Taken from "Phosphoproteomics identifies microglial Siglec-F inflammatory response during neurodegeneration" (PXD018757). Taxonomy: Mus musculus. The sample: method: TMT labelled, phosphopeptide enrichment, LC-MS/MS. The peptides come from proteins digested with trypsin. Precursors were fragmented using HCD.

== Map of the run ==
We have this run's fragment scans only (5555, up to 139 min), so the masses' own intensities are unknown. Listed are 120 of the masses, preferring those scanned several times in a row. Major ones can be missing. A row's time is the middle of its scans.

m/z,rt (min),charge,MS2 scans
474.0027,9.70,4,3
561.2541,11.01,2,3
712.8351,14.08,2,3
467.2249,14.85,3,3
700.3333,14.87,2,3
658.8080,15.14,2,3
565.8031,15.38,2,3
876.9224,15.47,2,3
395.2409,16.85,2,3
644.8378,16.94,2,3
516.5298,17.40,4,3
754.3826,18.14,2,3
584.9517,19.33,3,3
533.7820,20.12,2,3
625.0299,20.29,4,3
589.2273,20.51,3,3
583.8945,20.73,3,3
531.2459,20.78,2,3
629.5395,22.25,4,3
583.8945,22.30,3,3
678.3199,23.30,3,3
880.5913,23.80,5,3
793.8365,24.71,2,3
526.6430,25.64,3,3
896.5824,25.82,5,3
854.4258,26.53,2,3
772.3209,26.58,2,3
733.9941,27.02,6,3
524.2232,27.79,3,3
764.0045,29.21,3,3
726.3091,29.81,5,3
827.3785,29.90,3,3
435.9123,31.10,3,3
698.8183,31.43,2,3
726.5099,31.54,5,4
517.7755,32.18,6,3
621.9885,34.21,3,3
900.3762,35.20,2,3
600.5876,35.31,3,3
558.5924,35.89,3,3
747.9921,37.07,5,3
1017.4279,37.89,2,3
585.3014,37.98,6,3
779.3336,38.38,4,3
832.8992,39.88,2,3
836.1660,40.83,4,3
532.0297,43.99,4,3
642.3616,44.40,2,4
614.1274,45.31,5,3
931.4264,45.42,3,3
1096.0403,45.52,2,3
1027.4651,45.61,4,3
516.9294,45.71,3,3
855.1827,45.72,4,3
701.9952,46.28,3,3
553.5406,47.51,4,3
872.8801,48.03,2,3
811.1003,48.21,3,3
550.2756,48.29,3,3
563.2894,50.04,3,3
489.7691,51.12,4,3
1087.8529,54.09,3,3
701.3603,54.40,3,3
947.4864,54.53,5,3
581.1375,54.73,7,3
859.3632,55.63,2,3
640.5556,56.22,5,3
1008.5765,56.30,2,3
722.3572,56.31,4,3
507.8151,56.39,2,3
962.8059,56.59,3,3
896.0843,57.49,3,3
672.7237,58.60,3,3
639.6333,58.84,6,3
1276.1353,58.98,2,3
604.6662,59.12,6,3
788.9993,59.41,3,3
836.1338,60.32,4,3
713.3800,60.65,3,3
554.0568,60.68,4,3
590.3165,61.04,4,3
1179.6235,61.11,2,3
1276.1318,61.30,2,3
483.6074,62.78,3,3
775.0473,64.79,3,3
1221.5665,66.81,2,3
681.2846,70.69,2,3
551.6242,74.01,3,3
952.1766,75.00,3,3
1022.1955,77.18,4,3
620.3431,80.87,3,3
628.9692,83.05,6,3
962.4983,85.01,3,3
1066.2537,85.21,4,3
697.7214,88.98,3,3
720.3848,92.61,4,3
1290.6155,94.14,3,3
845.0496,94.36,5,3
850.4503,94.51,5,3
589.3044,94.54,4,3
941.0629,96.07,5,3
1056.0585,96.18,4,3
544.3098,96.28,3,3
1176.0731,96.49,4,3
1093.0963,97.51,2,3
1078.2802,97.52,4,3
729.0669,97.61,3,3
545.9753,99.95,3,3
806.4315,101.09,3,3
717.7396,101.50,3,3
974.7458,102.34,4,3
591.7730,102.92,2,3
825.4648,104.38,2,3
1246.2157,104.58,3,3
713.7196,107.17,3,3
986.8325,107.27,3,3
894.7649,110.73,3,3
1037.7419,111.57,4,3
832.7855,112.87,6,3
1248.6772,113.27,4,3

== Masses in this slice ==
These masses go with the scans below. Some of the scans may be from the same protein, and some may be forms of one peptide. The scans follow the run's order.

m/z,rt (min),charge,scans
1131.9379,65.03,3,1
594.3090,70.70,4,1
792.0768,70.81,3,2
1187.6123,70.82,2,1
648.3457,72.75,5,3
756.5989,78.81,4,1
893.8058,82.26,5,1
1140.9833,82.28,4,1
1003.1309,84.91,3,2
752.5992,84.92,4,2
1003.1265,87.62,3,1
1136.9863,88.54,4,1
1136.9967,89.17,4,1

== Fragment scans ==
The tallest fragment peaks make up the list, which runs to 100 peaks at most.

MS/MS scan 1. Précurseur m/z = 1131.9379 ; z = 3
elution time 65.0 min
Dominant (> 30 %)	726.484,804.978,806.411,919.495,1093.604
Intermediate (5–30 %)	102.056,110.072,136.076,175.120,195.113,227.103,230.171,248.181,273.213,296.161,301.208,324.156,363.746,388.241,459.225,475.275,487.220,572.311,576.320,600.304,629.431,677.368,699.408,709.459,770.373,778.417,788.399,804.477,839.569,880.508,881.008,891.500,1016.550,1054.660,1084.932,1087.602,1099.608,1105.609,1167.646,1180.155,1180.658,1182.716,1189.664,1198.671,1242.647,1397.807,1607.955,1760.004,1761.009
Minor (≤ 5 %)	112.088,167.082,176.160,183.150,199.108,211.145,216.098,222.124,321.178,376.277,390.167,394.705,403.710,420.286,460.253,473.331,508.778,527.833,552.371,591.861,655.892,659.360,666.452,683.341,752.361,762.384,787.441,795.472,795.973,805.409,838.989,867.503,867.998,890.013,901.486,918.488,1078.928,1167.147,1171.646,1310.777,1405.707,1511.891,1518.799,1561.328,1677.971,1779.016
Peak identities: imm. E at 102.056 | imm. R-NH3 at 112.088 | imm. Y at 136.076 | y1 at 175.120 | int(LP-CO) at 183.150 | int(PP) at 195.113 | int(PE-CO) at 199.108 | int(LP) at 211.145 | int(SQ) at 216.098 | int(PE) at 227.103 | whole tag at 230.171 | a1 at 273.213 | b1 at 301.208 | int(PPE) at 324.156 | y4++ at 363.746 | b2 at 388.241 | int(PEY) at 390.167 | y5++ at 420.286 | b3 at 475.275 | int(PPEY) at 487.220 | y7++ at 527.833 | int(PPK[+229.1629]) at 552.371 | b4 at 576.320 | y8++ at 591.861 | int(PPEYL) at 600.304 | y3 at 629.431 | y9++ at 655.892 | b5-H2O at 659.360 | b5 at 677.368 | y10++ at 699.408 | y4-NH3 at 709.459 | y4 at 726.484 | a6 at 778.417 | b6-H2O at 788.399 | y12-H2O++ at 795.472 | y12-H2O++ isotope at 795.973 | y12++ at 804.477 | y12++ isotope at 804.978 | b6 at 806.411 | y13-H3PO4++ at 838.989 | y5 at 839.569 | a7 at 891.500 | b7-H2O at 901.486 | b7 at 919.495 | b8 at 1016.550 | y7 at 1054.660 | y8 at 1182.716 | b10 at 1242.647 | y9 at 1310.777 | y10 at 1397.807 | b11 at 1405.707 | b12 at 1518.799 | y12 at 1607.955
Proposed sequence: [+229.1629]-ASSTTELPPEYLTS[+79.9663]PLSQQSQLPPK[+229.1629]R, 95%

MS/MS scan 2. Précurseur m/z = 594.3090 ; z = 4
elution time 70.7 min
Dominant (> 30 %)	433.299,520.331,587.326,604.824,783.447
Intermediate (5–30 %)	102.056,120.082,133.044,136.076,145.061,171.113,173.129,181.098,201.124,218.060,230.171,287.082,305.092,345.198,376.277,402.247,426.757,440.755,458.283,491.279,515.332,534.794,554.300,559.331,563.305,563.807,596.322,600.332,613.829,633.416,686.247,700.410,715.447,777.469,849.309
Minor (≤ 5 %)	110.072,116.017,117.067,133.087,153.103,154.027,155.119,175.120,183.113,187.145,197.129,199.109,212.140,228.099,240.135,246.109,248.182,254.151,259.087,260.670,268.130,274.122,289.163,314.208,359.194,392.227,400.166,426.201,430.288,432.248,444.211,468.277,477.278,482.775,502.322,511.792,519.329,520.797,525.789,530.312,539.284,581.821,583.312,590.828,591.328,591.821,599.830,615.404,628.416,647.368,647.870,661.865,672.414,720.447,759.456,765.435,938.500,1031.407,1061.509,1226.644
Peak identities: imm. E at 102.056 | int(SG-CO) at 117.067 | imm. C(cam) at 133.044 | int(SG) at 145.061 | int(PT-CO) at 171.113 | int(SL-CO) at 173.129 | int(PT-H2O) at 181.098 | int(SL-H2O) at 183.113 | int(PT) at 199.109 | int(SL) at 201.124 | int(C[+57.0215]G) at 218.060 | int(TSG-H2O) at 228.099 | whole tag at 230.171 | int(TSG) at 246.109 | y3++ at 260.670 | int(LC[+57.0215]) at 274.122 | int(C[+57.0215]GS-H2O) at 287.082 | int(C[+57.0215]GS) at 305.092 | b1 at 345.198 | int(SGTL) at 359.194 | y1 at 376.277 | a2 at 430.288 | y2 at 433.299 | int(PTSGT) at 444.211 | b2 at 458.283 | y3-H2O at 502.322 | y3 at 520.331 | a3 at 559.331 | b3 at 587.326 | y10-NH3++ at 596.322 | y4-H2O at 615.404 | y4 at 633.416 | a4 at 672.414 | b4 at 700.410 | y5 at 720.447 | y6-H2O at 759.456 | y6 at 777.469 | b5-H3PO4 at 783.447 | b7-H2O at 1061.509 | b10-H3PO4 at 1226.644
Proposed sequence: [+229.1629]-DLELT[+79.9663]PTSGTLC[+57.0215]GSLSGK[+229.1629], 99%

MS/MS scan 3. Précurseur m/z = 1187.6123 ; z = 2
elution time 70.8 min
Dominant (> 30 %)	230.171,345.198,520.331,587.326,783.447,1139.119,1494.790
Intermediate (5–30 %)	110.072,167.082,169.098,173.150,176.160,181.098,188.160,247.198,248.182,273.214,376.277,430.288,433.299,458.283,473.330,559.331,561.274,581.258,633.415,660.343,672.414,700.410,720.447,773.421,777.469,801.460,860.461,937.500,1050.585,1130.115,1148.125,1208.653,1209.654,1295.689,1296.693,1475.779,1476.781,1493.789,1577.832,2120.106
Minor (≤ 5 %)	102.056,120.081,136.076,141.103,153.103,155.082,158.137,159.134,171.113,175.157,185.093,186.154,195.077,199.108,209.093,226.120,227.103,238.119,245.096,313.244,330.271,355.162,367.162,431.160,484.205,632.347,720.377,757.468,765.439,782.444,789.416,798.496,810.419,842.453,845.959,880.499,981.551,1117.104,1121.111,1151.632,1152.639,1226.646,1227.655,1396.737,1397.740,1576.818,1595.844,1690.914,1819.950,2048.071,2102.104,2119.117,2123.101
The same neutral mass as scan 2, in a different charge state and at about the same time. The peaks in common include that scan's b3, b4, y1, y2, y3, y4, y5 and y6.
Peak identities: imm. E at 102.056 | int(PT-CO) at 171.113 | int(PT-H2O) at 181.098 | int(PT) at 199.108 | whole tag at 230.171 | b1 at 345.198 | y1 at 376.277 | a2 at 430.288 | y2 at 433.299 | b2 at 458.283 | y3 at 520.331 | a3 at 559.331 | b3 at 587.326 | y4 at 633.415 | a4 at 672.414 | b4 at 700.410 | y5 at 720.447 | y6 at 777.469 | b5-H3PO4 at 783.447 | b6-H3PO4 at 880.499 | y7 at 937.500 | b7-H3PO4 at 981.551 | y8 at 1050.585 | y9 at 1151.632 | y9 isotope at 1152.639 | y10 at 1208.653 | y10 isotope at 1209.654 | b10-H3PO4 at 1226.646 | b10-H3PO4 isotope at 1227.655 | y11 at 1295.689 | y11 isotope at 1296.693 | y12 at 1396.737 | y12 isotope at 1397.740 | y13-H2O at 1475.779 | y13-H2O isotope at 1476.781 | y13 at 1493.789 | y14-H3PO4 at 1576.818
Proposed sequence: [+229.1629]-DLELT[+79.9663]PTSGTLC[+57.0215]GSLSGK[+229.1629], 98%

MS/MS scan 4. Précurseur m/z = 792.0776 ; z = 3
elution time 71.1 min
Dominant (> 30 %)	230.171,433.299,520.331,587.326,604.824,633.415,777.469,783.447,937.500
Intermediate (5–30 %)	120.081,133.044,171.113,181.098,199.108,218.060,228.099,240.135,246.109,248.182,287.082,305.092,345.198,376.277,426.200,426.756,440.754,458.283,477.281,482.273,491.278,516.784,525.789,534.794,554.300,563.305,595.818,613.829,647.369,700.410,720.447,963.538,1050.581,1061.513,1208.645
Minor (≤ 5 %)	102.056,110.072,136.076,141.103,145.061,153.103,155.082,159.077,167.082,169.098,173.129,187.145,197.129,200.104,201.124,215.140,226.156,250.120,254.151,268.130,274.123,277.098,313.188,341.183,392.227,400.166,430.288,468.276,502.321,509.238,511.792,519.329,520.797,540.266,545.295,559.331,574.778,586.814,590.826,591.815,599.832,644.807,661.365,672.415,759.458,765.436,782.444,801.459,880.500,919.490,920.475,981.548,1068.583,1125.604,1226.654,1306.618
The same neutral mass as scan 3, at another charge and at about the same time. Recurring here: that scan's y2, y3, y4, y5, y6, y7, y8 and y10.
Peak identities: imm. E at 102.056 | imm. C(cam) at 133.044 | int(SG) at 145.061 | int(GT) at 159.077 | int(PT-CO) at 171.113 | int(SL-CO) at 173.129 | int(PT-H2O) at 181.098 | int(TL-CO) at 187.145 | int(TL-H2O) at 197.129 | int(PT) at 199.108 | int(SL) at 201.124 | int(TL) at 215.140 | int(C[+57.0215]G) at 218.060 | int(TSG-H2O) at 228.099 | whole tag at 230.171 | int(TSG) at 246.109 | int(LC[+57.0215]) at 274.123 | int(C[+57.0215]GS-H2O) at 287.082 | int(C[+57.0215]GS) at 305.092 | b1 at 345.198 | y1 at 376.277 | a2 at 430.288 | y2 at 433.299 | b2 at 458.283 | y3-H2O at 502.321 | y3 at 520.331 | a3 at 559.331 | b3 at 587.326 | y4 at 633.415 | a4 at 672.415 | b4 at 700.410 | y5 at 720.447 | y6-H2O at 759.458 | y6 at 777.469 | b5-H3PO4 at 783.447 | b6-H3PO4 at 880.500 | y7-H2O at 919.490 | y7-NH3 at 920.475 | y7 at 937.500 | b7-H3PO4 at 981.548 | y8 at 1050.581 | b7-H2O at 1061.513 | b8-H3PO4 at 1068.583 | b9-H3PO4 at 1125.604 | y10 at 1208.645 | b10-H3PO4 at 1226.654 | b10-H2O at 1306.618
Proposed sequence: [+229.1629]-DLELT[+79.9663]PTSGTLC[+57.0215]GSLSGK[+229.1629], 99%

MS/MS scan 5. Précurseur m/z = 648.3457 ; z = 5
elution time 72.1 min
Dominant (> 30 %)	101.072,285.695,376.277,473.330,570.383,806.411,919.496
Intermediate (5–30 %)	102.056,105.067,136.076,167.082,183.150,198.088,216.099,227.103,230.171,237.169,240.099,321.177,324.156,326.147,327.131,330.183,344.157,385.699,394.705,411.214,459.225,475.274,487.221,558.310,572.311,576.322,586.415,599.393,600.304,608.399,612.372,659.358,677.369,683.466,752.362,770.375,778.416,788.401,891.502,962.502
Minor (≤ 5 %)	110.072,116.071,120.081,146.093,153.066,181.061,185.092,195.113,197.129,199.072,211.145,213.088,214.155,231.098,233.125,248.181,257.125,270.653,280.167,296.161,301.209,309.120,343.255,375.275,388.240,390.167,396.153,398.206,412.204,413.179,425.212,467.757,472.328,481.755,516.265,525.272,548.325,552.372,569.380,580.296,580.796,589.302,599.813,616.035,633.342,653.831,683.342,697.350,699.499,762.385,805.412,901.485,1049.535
Peak identities: imm. Q at 101.072 | imm. E at 102.056 | imm. Y at 136.076 | int(SP-H2O) at 167.082 | int(LP-CO) at 183.150 | int(SP) at 185.092 | int(PP) at 195.113 | int(SQ-H2O) at 198.088 | int(LP) at 211.145 | int(TE-H2O) at 213.088 | int(SQ) at 216.099 | int(PE) at 227.103 | whole tag at 230.171 | int(TE) at 231.098 | y2++ at 237.169 | int(QQ) at 257.125 | y3++ at 285.695 | b1 at 301.209 | int(PPE) at 324.156 | int(SQQ-H2O) at 326.147 | int(SQQ) at 344.157 | y1 at 376.277 | b2 at 388.240 | int(PEY) at 390.167 | y2 at 473.330 | b3 at 475.274 | int(PPEY) at 487.221 | a4 at 548.325 | y3-H2O at 552.372 | b4-H2O at 558.310 | y3 at 570.383 | b4 at 576.322 | int(PPEYL) at 600.304 | b5-H2O at 659.358 | b5 at 677.369 | y4 at 683.466 | a6 at 778.416 | b6-H2O at 788.401 | b6 at 806.411 | a7 at 891.502 | b7-H2O at 901.485 | b7 at 919.496
Proposed sequence: [+229.1629]-ASSTTELPPEYLTSPLSQQS[+79.9663]QLPPK[+229.1629], 40% or [+229.1629]-ASSTTELPPEYLTS[+79.9663]PLSQQSQLPPK[+229.1629], 30% or [+229.1629]-ASSTTELPPEYLTSPLS[+79.9663]QQSQLPPK[+229.1629], 10% or [+229.1629]-ASSTTELPPEY[+79.9663]LTSPLSQQSQLPPK[+229.1629], 5%
The site of the modification is ambiguous.

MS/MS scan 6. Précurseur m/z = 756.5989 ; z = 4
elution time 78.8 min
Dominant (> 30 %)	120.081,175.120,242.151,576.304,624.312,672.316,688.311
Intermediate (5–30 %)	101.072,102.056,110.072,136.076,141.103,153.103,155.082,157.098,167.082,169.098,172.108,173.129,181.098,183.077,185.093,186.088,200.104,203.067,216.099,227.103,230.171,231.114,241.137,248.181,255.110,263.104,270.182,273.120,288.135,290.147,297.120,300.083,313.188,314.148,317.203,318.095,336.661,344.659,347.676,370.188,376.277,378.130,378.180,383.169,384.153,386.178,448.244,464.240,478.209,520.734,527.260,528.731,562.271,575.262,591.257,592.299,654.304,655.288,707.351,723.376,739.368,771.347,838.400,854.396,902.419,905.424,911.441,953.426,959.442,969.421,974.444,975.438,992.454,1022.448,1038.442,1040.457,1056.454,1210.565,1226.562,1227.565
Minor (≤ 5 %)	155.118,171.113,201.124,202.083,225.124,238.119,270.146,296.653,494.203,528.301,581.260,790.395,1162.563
Peak identities: imm. Q at 101.072 | imm. F at 120.081 | y1 at 175.120 | whole tag at 230.171 | int(IGV) at 270.182 | y2-NH3 at 273.120 | y5++ at 288.135 | y2 at 290.147 | int(DDS-H2O) at 300.083 | int(LQA) at 313.188 | int(QAN) at 314.148 | b1 at 317.203 | int(DDS) at 318.095 | y6++ at 336.661 | int(FDD) at 378.130 | y7-H3PO4++ at 378.180 | b2 at 464.240 | y4 at 478.209 | b3-CH4SO at 528.301 | y5 at 575.262 | b3 at 592.299 | y6-H2O at 654.304 | y6-NH3 at 655.288 | y6 at 672.316 | b4 at 739.368 | b5-CH4SO at 790.395 | b5 at 854.396 | y8-H3PO4 at 902.419 | b6-CH4SO at 905.424 | y9-H3PO4 at 959.442 | b6 at 969.421 | b7-CH4SO at 992.454 | b7-H2O at 1038.442 | b7 at 1056.454 | b9-CH4SO at 1162.563 | b9 at 1226.562 | b9 isotope at 1227.565
Proposed sequence: [+229.1629]-SM[+15.9949]QFDDSIGVLQANSQGFT[+79.9663]PPGMDR, 98%

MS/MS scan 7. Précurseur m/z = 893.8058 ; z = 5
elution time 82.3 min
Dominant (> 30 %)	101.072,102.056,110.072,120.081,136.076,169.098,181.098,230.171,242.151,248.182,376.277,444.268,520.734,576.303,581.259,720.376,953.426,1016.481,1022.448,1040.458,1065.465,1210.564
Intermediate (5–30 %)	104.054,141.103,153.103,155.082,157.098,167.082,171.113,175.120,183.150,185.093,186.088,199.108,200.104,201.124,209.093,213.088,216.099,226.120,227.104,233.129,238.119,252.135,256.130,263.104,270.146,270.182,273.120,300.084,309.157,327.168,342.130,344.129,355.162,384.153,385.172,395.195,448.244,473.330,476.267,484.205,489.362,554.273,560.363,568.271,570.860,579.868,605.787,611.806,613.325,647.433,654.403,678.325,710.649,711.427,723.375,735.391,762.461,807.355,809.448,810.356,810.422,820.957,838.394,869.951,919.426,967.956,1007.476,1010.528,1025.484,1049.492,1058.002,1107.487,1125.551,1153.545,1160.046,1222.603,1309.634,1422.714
Peak identities: imm. Q at 101.072 | imm. M at 104.054 | imm. H at 110.072 | imm. F at 120.081 | y1 at 175.120 | whole tag at 230.171 | int(PPG) at 252.135 | int(IGV) at 270.182 | int(ANS) at 273.120 | b2 at 448.244 | y4 at 476.267 | y10-H2O++ at 554.273 | b3 at 576.303 | y11++ at 611.806 | y5 at 613.325 | y19+++ at 710.649 | b4 at 723.375 | y7 at 809.448 | b5 at 838.394 | y17-H3PO4++ at 919.426 | b6 at 953.426 | y18-H3PO4++ at 967.956 | y9 at 1010.528 | y19-H3PO4++ at 1016.481 | b7-H2O at 1022.448 | b7 at 1040.458 | y19++ at 1065.465 | y10 at 1125.551 | b8 at 1153.545 | b9 at 1210.564 | y11 at 1222.603 | b10 at 1309.634 | b11 at 1422.714
Proposed sequence: [+229.1629]-SMQFDDSIGVLQANSQGFT[+79.9663]PPGMDRSS[+79.9663]PDNSPVHGMLR, 60% or [+229.1629]-SMQFDDSIGVLQANS[+79.9663]QGFTPPGMDRSS[+79.9663]PDNSPVHGMLR, 30%
The site of the modification is ambiguous.

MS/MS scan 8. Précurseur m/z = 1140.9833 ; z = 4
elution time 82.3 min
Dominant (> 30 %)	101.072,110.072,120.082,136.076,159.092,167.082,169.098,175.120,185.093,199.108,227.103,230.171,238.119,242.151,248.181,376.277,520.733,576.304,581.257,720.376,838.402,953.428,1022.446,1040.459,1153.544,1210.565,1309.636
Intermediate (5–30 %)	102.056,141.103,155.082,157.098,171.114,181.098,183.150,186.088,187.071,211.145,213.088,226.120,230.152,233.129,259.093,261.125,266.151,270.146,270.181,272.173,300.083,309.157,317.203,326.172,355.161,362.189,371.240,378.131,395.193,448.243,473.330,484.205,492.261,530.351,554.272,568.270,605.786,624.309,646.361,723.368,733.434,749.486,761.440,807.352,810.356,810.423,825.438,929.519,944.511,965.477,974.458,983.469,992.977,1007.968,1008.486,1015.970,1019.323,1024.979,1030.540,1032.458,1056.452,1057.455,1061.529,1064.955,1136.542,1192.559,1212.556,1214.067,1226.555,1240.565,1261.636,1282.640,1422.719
Peak identities: imm. Q at 101.072 | imm. H at 110.072 | imm. F at 120.082 | y1 at 175.120 | whole tag at 230.171 | y4-NH3++ at 238.119 | int(IGV) at 270.181 | b1 at 317.203 | y3-CH4SO at 371.240 | int(FDD) at 378.131 | b2 at 448.243 | y4 at 492.261 | b3 at 576.304 | b4 at 723.368 | y7-CH4SO at 761.440 | y7 at 825.438 | b5 at 838.402 | b6 at 953.428 | b7-H2O at 1022.446 | b7 at 1040.459 | b8 at 1153.544 | b9-H2O at 1192.559 | b9 at 1210.565 | b10 at 1309.636 | b11 at 1422.719
Proposed sequence: [+229.1629]-SMQFDDSIGVLQANSQGFT[+79.9663]PPGMDRSS[+79.9663]PDNS[+79.9663]PVHGM[+15.9949]LR, 25% or [+229.1629]-SMQFDDSIGVLQANSQGFT[+79.9663]PPGMDRS[+79.9663]SPDNS[+79.9663]PVHGM[+15.9949]LR, 15% or [+229.1629]-SMQFDDSIGVLQANS[+79.9663]QGFT[+79.9663]PPGMDRSSPDNS[+79.9663]PVHGM[+15.9949]LR, 15% or [+229.1629]-SMQFDDSIGVLQANSQGFTPPGMDRS[+79.9663]S[+79.9663]PDNS[+79.9663]PVHGM[+15.9949]LR, 10%
The site of the modification is ambiguous.

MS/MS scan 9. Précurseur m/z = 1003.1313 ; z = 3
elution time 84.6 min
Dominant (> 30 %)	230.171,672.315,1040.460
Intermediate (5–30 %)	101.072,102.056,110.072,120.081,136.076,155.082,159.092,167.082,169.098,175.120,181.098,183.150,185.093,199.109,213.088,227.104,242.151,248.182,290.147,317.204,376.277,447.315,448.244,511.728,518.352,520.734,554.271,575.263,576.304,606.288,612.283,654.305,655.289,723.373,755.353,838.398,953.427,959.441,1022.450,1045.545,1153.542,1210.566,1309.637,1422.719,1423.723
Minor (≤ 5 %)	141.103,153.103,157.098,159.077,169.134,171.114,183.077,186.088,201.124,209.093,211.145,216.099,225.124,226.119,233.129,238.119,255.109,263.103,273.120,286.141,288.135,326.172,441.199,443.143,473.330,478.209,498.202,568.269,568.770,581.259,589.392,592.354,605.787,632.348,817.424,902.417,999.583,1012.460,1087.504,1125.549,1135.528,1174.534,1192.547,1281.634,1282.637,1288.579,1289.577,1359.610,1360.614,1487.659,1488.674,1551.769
Relative to scan 6, this peptide measures about 15.99 Da lighter. Recurring here: that scan's b1, y1, y2, y4, y5, y5++ and y6. Shifted by that mass: that scan's b2 to 448.244, b3 to 576.304, b4 to 723.373, b5 to 838.398, b6 to 953.427.
Peak identities: imm. Q at 101.072 | imm. F at 120.081 | int(PG) at 155.082 | int(GV) at 157.098 | int(IG) at 171.114 | y1 at 175.120 | int(AN) at 186.088 | int(SI) at 201.124 | int(SQ) at 216.099 | whole tag at 230.171 | int(LQ) at 242.151 | int(FD) at 263.103 | y2-NH3 at 273.120 | y5++ at 288.135 | y2 at 290.147 | b1 at 317.204 | b2 at 448.244 | y4 at 478.209 | int(PPGMD) at 498.202 | y5 at 575.263 | b3 at 576.304 | y6-H2O at 654.305 | y6-NH3 at 655.289 | y6 at 672.315 | b4 at 723.373 | y7-H3PO4 at 755.353 | b5 at 838.398 | y8-H3PO4 at 902.417 | b6 at 953.427 | y9-H3PO4 at 959.441 | a7 at 1012.460 | b7-H2O at 1022.450 | b7 at 1040.460 | y10-H3PO4 at 1087.504 | a8 at 1125.549 | b8-H2O at 1135.528 | b8 at 1153.542 | y11-H3PO4 at 1174.534 | b9-H2O at 1192.547 | b9 at 1210.566 | a10 at 1281.634 | a10 isotope at 1282.637 | y12-H3PO4 at 1288.579 | y12-H3PO4 isotope at 1289.577 | b10 at 1309.637 | y13-H3PO4 at 1359.610 | y13-H3PO4 isotope at 1360.614 | b11 at 1422.719 | b11 isotope at 1423.723
Proposed sequence: [+229.1629]-SMQFDDSIGVLQANSQGFT[+79.9663]PPGMDR, 99%

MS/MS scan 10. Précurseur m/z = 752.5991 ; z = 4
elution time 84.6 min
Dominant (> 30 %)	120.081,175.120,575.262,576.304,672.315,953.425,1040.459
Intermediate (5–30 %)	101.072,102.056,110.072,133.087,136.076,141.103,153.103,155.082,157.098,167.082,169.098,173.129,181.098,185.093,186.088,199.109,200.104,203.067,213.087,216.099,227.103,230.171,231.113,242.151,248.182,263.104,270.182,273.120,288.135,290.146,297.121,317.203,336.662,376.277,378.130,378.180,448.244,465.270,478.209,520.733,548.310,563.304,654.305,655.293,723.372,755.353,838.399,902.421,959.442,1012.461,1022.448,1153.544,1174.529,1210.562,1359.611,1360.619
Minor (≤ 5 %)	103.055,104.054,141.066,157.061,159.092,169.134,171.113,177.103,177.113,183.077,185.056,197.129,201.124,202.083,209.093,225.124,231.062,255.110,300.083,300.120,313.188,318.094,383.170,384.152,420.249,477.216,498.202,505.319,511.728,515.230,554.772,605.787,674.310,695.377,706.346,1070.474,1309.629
Same neutral mass as scan 9, in a different charge state and at about the same time. Shared peaks include that scan's b9, b10, y1, y2, y4, y5, y5++ and y6.
Peak identities: imm. Q at 101.072 | imm. M at 104.054 | imm. F at 120.081 | int(PG) at 155.082 | int(GV) at 157.098 | int(IG) at 171.113 | int(SI-CO) at 173.129 | y1 at 175.120 | int(DS-H2O) at 185.056 | int(AN) at 186.088 | int(QA) at 200.104 | int(SI) at 201.124 | int(NS) at 202.083 | int(DS) at 203.067 | int(SQ) at 216.099 | whole tag at 230.171 | int(DD) at 231.062 | int(LQ) at 242.151 | int(FD) at 263.104 | int(IGV) at 270.182 | y2-NH3 at 273.120 | y5++ at 288.135 | y2 at 290.146 | int(DDS-H2O) at 300.083 | int(LQA) at 313.188 | b1 at 317.203 | int(DDS) at 318.094 | y6++ at 336.662 | int(FDD) at 378.130 | y7-H3PO4++ at 378.180 | a2 at 420.249 | b2 at 448.244 | y4 at 478.209 | int(PPGMD) at 498.202 | a3 at 548.310 | y5 at 575.262 | b3 at 576.304 | y6-H2O at 654.305 | y6-NH3 at 655.293 | y6 at 672.315 | a4 at 695.377 | b4-NH3 at 706.346 | b4 at 723.372 | y7-H3PO4 at 755.353 | b5 at 838.399 | y8-H3PO4 at 902.421 | b6 at 953.425 | y9-H3PO4 at 959.442 | a7 at 1012.461 | b7-H2O at 1022.448 | b7 at 1040.459 | b8 at 1153.544 | y11-H3PO4 at 1174.529 | b9 at 1210.562 | b10 at 1309.629 | y13-H3PO4 at 1359.611 | y13-H3PO4 isotope at 1360.619
Proposed sequence: [+229.1629]-SMQFDDSIGVLQANSQGFT[+79.9663]PPGMDR, 99%

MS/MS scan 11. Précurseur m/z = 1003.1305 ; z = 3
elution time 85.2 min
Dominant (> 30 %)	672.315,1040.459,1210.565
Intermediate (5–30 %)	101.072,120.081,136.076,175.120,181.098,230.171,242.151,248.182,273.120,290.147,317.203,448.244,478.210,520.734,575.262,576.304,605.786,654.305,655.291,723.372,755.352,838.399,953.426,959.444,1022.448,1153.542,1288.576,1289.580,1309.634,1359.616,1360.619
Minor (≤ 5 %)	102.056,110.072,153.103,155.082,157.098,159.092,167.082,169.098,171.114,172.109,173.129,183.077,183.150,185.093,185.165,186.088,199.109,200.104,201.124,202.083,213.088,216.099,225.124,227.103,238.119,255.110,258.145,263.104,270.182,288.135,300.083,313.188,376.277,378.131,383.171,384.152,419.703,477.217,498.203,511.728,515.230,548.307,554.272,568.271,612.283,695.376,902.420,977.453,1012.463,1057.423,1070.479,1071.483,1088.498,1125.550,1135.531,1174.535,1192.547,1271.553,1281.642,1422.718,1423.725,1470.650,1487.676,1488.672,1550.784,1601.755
The same neutral mass as scan 10, in a different charge state. Recurring here: that scan's b9, b10, y1, y2, y4, y5, y5++ and y6.
Peak identities: imm. Q at 101.072 | imm. F at 120.081 | int(PG) at 155.082 | int(GV) at 157.098 | int(IG) at 171.114 | int(QA-CO) at 172.109 | int(SI-CO) at 173.129 | y1 at 175.120 | int(AN) at 186.088 | int(QA) at 200.104 | int(SI) at 201.124 | int(NS) at 202.083 | int(SQ) at 216.099 | whole tag at 230.171 | int(LQ) at 242.151 | int(SIG) at 258.145 | int(FD) at 263.104 | int(IGV) at 270.182 | y2-NH3 at 273.120 | y5++ at 288.135 | y2 at 290.147 | int(LQA) at 313.188 | b1 at 317.203 | int(FDD) at 378.131 | b2 at 448.244 | y4 at 478.210 | int(PPGMD) at 498.203 | a3 at 548.307 | y5 at 575.262 | b3 at 576.304 | y6-H2O at 654.305 | y6-NH3 at 655.291 | y6 at 672.315 | a4 at 695.376 | b4 at 723.372 | y7-H3PO4 at 755.352 | b5 at 838.399 | y8-H3PO4 at 902.420 | b6 at 953.426 | y9-H3PO4 at 959.444 | a7 at 1012.463 | b7-H2O at 1022.448 | b7 at 1040.459 | y9 at 1057.423 | a8 at 1125.550 | b8-H2O at 1135.531 | b8 at 1153.542 | y11-H3PO4 at 1174.535 | b9-H2O at 1192.547 | b9 at 1210.565 | y23-H2O++ at 1271.553 | a10 at 1281.642 | y12-H3PO4 at 1288.576 | y12-H3PO4 isotope at 1289.580 | b10 at 1309.634 | y13-H3PO4 at 1359.616 | y13-H3PO4 isotope at 1360.619 | b11 at 1422.718 | b11 isotope at 1423.725 | y14-H3PO4 at 1487.676 | y14-H3PO4 isotope at 1488.672 | b12 at 1550.784
Proposed sequence: [+229.1629]-SMQFDDSIGVLQANSQGFT[+79.9663]PPGMDR, 99%

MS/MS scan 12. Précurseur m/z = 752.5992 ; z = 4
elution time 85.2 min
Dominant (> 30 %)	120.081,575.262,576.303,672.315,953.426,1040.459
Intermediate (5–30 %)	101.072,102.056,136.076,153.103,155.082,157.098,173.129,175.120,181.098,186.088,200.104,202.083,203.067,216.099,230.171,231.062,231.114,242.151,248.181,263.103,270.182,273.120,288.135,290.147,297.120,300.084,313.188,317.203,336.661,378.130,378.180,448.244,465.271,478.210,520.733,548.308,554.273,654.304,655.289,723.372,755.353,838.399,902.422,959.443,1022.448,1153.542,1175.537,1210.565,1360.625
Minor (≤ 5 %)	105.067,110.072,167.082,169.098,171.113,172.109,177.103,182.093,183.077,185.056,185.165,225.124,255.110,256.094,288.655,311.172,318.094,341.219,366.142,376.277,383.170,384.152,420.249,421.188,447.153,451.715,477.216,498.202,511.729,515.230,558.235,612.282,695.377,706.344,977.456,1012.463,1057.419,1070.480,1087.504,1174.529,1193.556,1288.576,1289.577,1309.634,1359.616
Same precursor as scan 10. Recurring here: scan 10's b10, y1, y2, y4, y5, y5++, y6 and y6++.
Peak identities: imm. Q at 101.072 | imm. F at 120.081 | int(PG) at 155.082 | int(GV) at 157.098 | int(IG) at 171.113 | int(QA-CO) at 172.109 | y1 at 175.120 | int(DS-H2O) at 185.056 | int(AN) at 186.088 | int(QA) at 200.104 | int(NS) at 202.083 | int(DS) at 203.067 | int(SQ) at 216.099 | whole tag at 230.171 | int(DD) at 231.062 | int(LQ) at 242.151 | int(FD) at 263.103 | int(IGV) at 270.182 | y2-NH3 at 273.120 | y5++ at 288.135 | y2 at 290.147 | int(DDS-H2O) at 300.084 | int(LQA) at 313.188 | b1 at 317.203 | int(DDS) at 318.094 | y6++ at 336.661 | int(VLQ) at 341.219 | int(FDD) at 378.130 | y7-H3PO4++ at 378.180 | a2 at 420.249 | y3 at 421.188 | b2 at 448.244 | y8-H3PO4++ at 451.715 | y4 at 478.210 | int(PPGMD) at 498.202 | a3 at 548.308 | y5-NH3 at 558.235 | y5 at 575.262 | b3 at 576.303 | y6-H2O at 654.304 | y6-NH3 at 655.289 | y6 at 672.315 | a4 at 695.377 | b4-NH3 at 706.344 | b4 at 723.372 | y7-H3PO4 at 755.353 | b5 at 838.399 | y8-H3PO4 at 902.422 | b6 at 953.426 | y9-H3PO4 at 959.443 | a7 at 1012.463 | b7-H2O at 1022.448 | b7 at 1040.459 | y9 at 1057.419 | y10-H3PO4 at 1087.504 | b8 at 1153.542 | y11-H3PO4 at 1174.529 | y11-H3PO4 isotope at 1175.537 | b9 at 1210.565 | y12-H3PO4 at 1288.576 | y12-H3PO4 isotope at 1289.577 | b10 at 1309.634 | y13-H3PO4 at 1359.616 | y13-H3PO4 isotope at 1360.625
Proposed sequence: [+229.1629]-SMQFDDSIGVLQANSQGFT[+79.9663]PPGMDR, 99%

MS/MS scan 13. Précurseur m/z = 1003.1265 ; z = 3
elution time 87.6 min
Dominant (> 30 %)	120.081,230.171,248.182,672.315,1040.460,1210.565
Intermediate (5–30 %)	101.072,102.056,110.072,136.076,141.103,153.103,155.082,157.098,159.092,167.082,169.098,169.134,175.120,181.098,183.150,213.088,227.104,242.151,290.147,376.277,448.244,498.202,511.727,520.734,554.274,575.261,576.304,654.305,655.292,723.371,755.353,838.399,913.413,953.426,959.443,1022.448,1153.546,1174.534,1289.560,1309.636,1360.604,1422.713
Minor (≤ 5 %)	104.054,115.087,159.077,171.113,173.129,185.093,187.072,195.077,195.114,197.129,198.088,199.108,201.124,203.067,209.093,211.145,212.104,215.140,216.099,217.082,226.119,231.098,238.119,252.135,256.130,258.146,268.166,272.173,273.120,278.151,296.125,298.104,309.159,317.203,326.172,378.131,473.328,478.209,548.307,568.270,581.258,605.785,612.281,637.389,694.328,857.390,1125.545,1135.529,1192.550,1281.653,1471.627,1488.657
Same neutral mass as scan 10, in a different charge state, but 3 min later. Recurring here: scan 10's b8, b9, b10, y1, y2, y4, y5 and y6.
Peak identities: imm. Q at 101.072 | imm. M at 104.054 | imm. F at 120.081 | int(PG) at 155.082 | int(GV) at 157.098 | int(IG) at 171.113 | int(SI-CO) at 173.129 | y1 at 175.120 | int(PP) at 195.114 | int(SQ-H2O) at 198.088 | int(SI) at 201.124 | int(DS) at 203.067 | int(SQ) at 216.099 | whole tag at 230.171 | int(LQ) at 242.151 | int(PPG) at 252.135 | int(SIG) at 258.146 | y2-NH3 at 273.120 | y2 at 290.147 | b1 at 317.203 | int(FDD) at 378.131 | b2 at 448.244 | y4 at 478.209 | int(PPGMD) at 498.202 | a3 at 548.307 | y5 at 575.261 | b3 at 576.304 | y6-H2O at 654.305 | y6-NH3 at 655.292 | y6 at 672.315 | b4 at 723.371 | y7-H3PO4 at 755.353 | b5 at 838.399 | b6 at 953.426 | y9-H3PO4 at 959.443 | b7-H2O at 1022.448 | b7 at 1040.460 | a8 at 1125.545 | b8-H2O at 1135.529 | b8 at 1153.546 | y11-H3PO4 at 1174.534 | b9-H2O at 1192.550 | b9 at 1210.565 | b10 at 1309.636 | b11 at 1422.713
Proposed sequence: [+229.1629]-SMQFDDSIGVLQANSQGFT[+79.9663]PPGMDR, 99%

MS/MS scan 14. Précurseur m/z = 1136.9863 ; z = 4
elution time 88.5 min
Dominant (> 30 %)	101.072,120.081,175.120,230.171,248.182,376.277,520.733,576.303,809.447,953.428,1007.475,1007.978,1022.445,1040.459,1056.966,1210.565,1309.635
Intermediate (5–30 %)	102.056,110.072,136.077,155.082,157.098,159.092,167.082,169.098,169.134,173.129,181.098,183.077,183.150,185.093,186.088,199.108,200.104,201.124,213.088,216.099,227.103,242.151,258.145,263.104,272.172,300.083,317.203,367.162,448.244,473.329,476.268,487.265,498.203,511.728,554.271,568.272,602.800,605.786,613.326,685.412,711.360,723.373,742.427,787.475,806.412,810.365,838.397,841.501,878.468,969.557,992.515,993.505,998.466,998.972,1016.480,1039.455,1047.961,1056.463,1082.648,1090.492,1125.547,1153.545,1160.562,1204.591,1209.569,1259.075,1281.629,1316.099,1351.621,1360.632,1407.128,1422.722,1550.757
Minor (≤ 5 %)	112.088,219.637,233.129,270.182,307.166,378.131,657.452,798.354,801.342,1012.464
Compared with scan 9, the neutral mass is about 1537.54 Da heavier. The peaks in common include that scan's b5, b6, b7, b8, b9, b10, b11 and y1.
Peak identities: imm. Q at 101.072 | imm. H at 110.072 | imm. R-NH3 at 112.088 | imm. F at 120.081 | int(PG) at 155.082 | int(GV) at 157.098 | int(SI-CO) at 173.129 | y1 at 175.120 | int(PD-CO) at 185.093 | int(AN) at 186.088 | int(QA) at 200.104 | int(SI) at 201.124 | int(PD) at 213.088 | int(SQ) at 216.099 | whole tag at 230.171 | int(LQ) at 242.151 | int(SIG) at 258.145 | int(FD) at 263.104 | int(IGV) at 270.182 | y5++ at 307.166 | b1 at 317.203 | int(FDD) at 378.131 | b2 at 448.244 | y4 at 476.268 | int(PPGMD) at 498.203 | y10-H3PO4++ at 554.271 | b3 at 576.303 | y11-H3PO4++ at 602.800 | y5 at 613.326 | b4 at 723.373 | y7 at 809.447 | b5 at 838.397 | y8-H3PO4 at 878.468 | b6 at 953.428 | y9-H3PO4 at 992.515 | a7 at 1012.464 | b7-H2O at 1022.445 | b7 at 1040.459 | y19-H3PO4++ at 1056.463 | y19-H3PO4++ isotope at 1056.966 | y9 at 1090.492 | a8 at 1125.547 | b8 at 1153.545 | y11-H3PO4 at 1204.591 | b9 at 1210.565 | b10 at 1309.635 | b11 at 1422.722
Proposed sequence: [+229.1629]-SMQFDDSIGVLQANSQGFT[+79.9663]PPGMDRSS[+79.9663]PDNS[+79.9663]PVHGMLR, 50% or [+229.1629]-SMQFDDSIGVLQANS[+79.9663]QGFTPPGMDRSS[+79.9663]PDNS[+79.9663]PVHGMLR, 15% or [+229.1629]-SMQFDDSIGVLQANSQGFT[+79.9663]PPGMDRS[+79.9663]SPDNS[+79.9663]PVHGMLR, 15% or [+229.1629]-SMQFDDSIGVLQANS[+79.9663]QGFT[+79.9663]PPGMDRSSPDNS[+79.9663]PVHGMLR, 10%
The site of the modification is ambiguous.

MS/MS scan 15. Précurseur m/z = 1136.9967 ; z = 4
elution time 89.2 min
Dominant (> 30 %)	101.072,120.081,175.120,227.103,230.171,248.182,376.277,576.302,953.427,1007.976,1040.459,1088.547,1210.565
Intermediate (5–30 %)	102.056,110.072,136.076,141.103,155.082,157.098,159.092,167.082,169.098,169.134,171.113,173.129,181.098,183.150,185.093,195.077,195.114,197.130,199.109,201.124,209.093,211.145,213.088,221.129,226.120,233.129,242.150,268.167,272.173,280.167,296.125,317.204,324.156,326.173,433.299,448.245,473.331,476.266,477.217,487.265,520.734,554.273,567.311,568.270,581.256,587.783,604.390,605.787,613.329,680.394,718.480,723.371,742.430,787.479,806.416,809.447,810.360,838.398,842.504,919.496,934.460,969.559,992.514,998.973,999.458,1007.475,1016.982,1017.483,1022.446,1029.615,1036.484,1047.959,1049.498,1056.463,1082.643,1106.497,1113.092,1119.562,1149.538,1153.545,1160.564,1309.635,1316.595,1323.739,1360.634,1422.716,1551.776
Peak identities: imm. Q at 101.072 | imm. H at 110.072 | imm. F at 120.081 | y1 at 175.120 | whole tag at 230.171 | b1 at 317.204 | b2 at 448.245 | y4 at 476.266 | y10-H3PO4++ at 554.273 | b3 at 576.302 | y5 at 613.329 | b4 at 723.371 | y7 at 809.447 | b5 at 838.398 | b6 at 953.427 | y9-H3PO4 at 992.514 | b7-H2O at 1022.446 | b7 at 1040.459 | y19-H3PO4++ at 1056.463 | b8 at 1153.545 | b9 at 1210.565 | b10 at 1309.635 | b11 at 1422.716
Proposed sequence: [+229.1629]-SMQFDDSIGVLQANSQGFT[+79.9663]PPGMDRSS[+79.9663]PDNS[+79.9663]PVHGMLR, 40% or [+229.1629]-SMQFDDSIGVLQANSQGFT[+79.9663]PPGMDRS[+79.9663]SPDNS[+79.9663]PVHGMLR, 25% or [+229.1629]-SMQFDDSIGVLQANS[+79.9663]QGFTPPGMDRSS[+79.9663]PDNS[+79.9663]PVHGMLR, 10% or [+229.1629]-SMQFDDSIGVLQANS[+79.9663]QGFTPPGMDRS[+79.9663]SPDNS[+79.9663]PVHGMLR, 5%
The site of the modification is ambiguous.

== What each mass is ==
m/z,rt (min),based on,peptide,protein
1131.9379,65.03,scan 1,[+229.1629]-ASSTTELPPEYLTS[+79.9663]PLSQQSQLPPK[+229.1629]R,Hgs
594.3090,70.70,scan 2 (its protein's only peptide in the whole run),[+229.1629]-DLELT[+79.9663]PTSGTLC[+57.0215]GSLSGK[+229.1629],Mpp2 (rests on one peptide)
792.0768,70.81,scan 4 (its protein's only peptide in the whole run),[+229.1629]-DLELT[+79.9663]PTSGTLC[+57.0215]GSLSGK[+229.1629],Mpp2 (rests on one peptide)
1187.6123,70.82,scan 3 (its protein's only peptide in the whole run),[+229.1629]-DLELT[+79.9663]PTSGTLC[+57.0215]GSLSGK[+229.1629],Mpp2 (rests on one peptide)
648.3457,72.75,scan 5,[+229.1629]-ASSTTELPPEYLTSPLSQQS[+79.9663]QLPPK[+229.1629] (site uncertain),Hgs
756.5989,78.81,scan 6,[+229.1629]-SM[+15.9949]QFDDSIGVLQANSQGFT[+79.9663]PPGMDR,Kcnma1
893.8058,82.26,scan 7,[+229.1629]-SMQFDDSIGVLQANSQGFT[+79.9663]PPGMDRSS[+79.9663]PDNSPVHGMLR (site uncertain),Kcnma1
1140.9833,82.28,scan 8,[+229.1629]-SMQFDDSIGVLQANSQGFT[+79.9663]PPGMDRSS[+79.9663]PDNS[+79.9663]PVHGM[+15.9949]LR (only a guess),"Kcnma1, if the peptide is right"
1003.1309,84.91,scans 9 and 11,[+229.1629]-SMQFDDSIGVLQANSQGFT[+79.9663]PPGMDR,Kcnma1
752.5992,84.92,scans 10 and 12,[+229.1629]-SMQFDDSIGVLQANSQGFT[+79.9663]PPGMDR,Kcnma1
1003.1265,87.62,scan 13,[+229.1629]-SMQFDDSIGVLQANSQGFT[+79.9663]PPGMDR,Kcnma1
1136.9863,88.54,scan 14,[+229.1629]-SMQFDDSIGVLQANSQGFT[+79.9663]PPGMDRSS[+79.9663]PDNS[+79.9663]PVHGMLR (site uncertain),Kcnma1
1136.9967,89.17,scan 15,[+229.1629]-SMQFDDSIGVLQANSQGFT[+79.9663]PPGMDRSS[+79.9663]PDNS[+79.9663]PVHGMLR (site uncertain),Kcnma1

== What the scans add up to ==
- Scans 1 and 5: 2 peptides of Hepatocyte growth factor-regulated tyrosine kinase substrate (Hgs, Q99LI8). These scans cover residues 227-252 of its 775 residues.
- Scans 6, 7, 9, 10, 11, 12, 13, 14 and 15: 2 peptides of Calcium-activated potassium channel subunit alpha-1 (Kcnma1, Q08460). These scans cover residues 898-935 of its 1209 residues. Scan 8 may belong here too.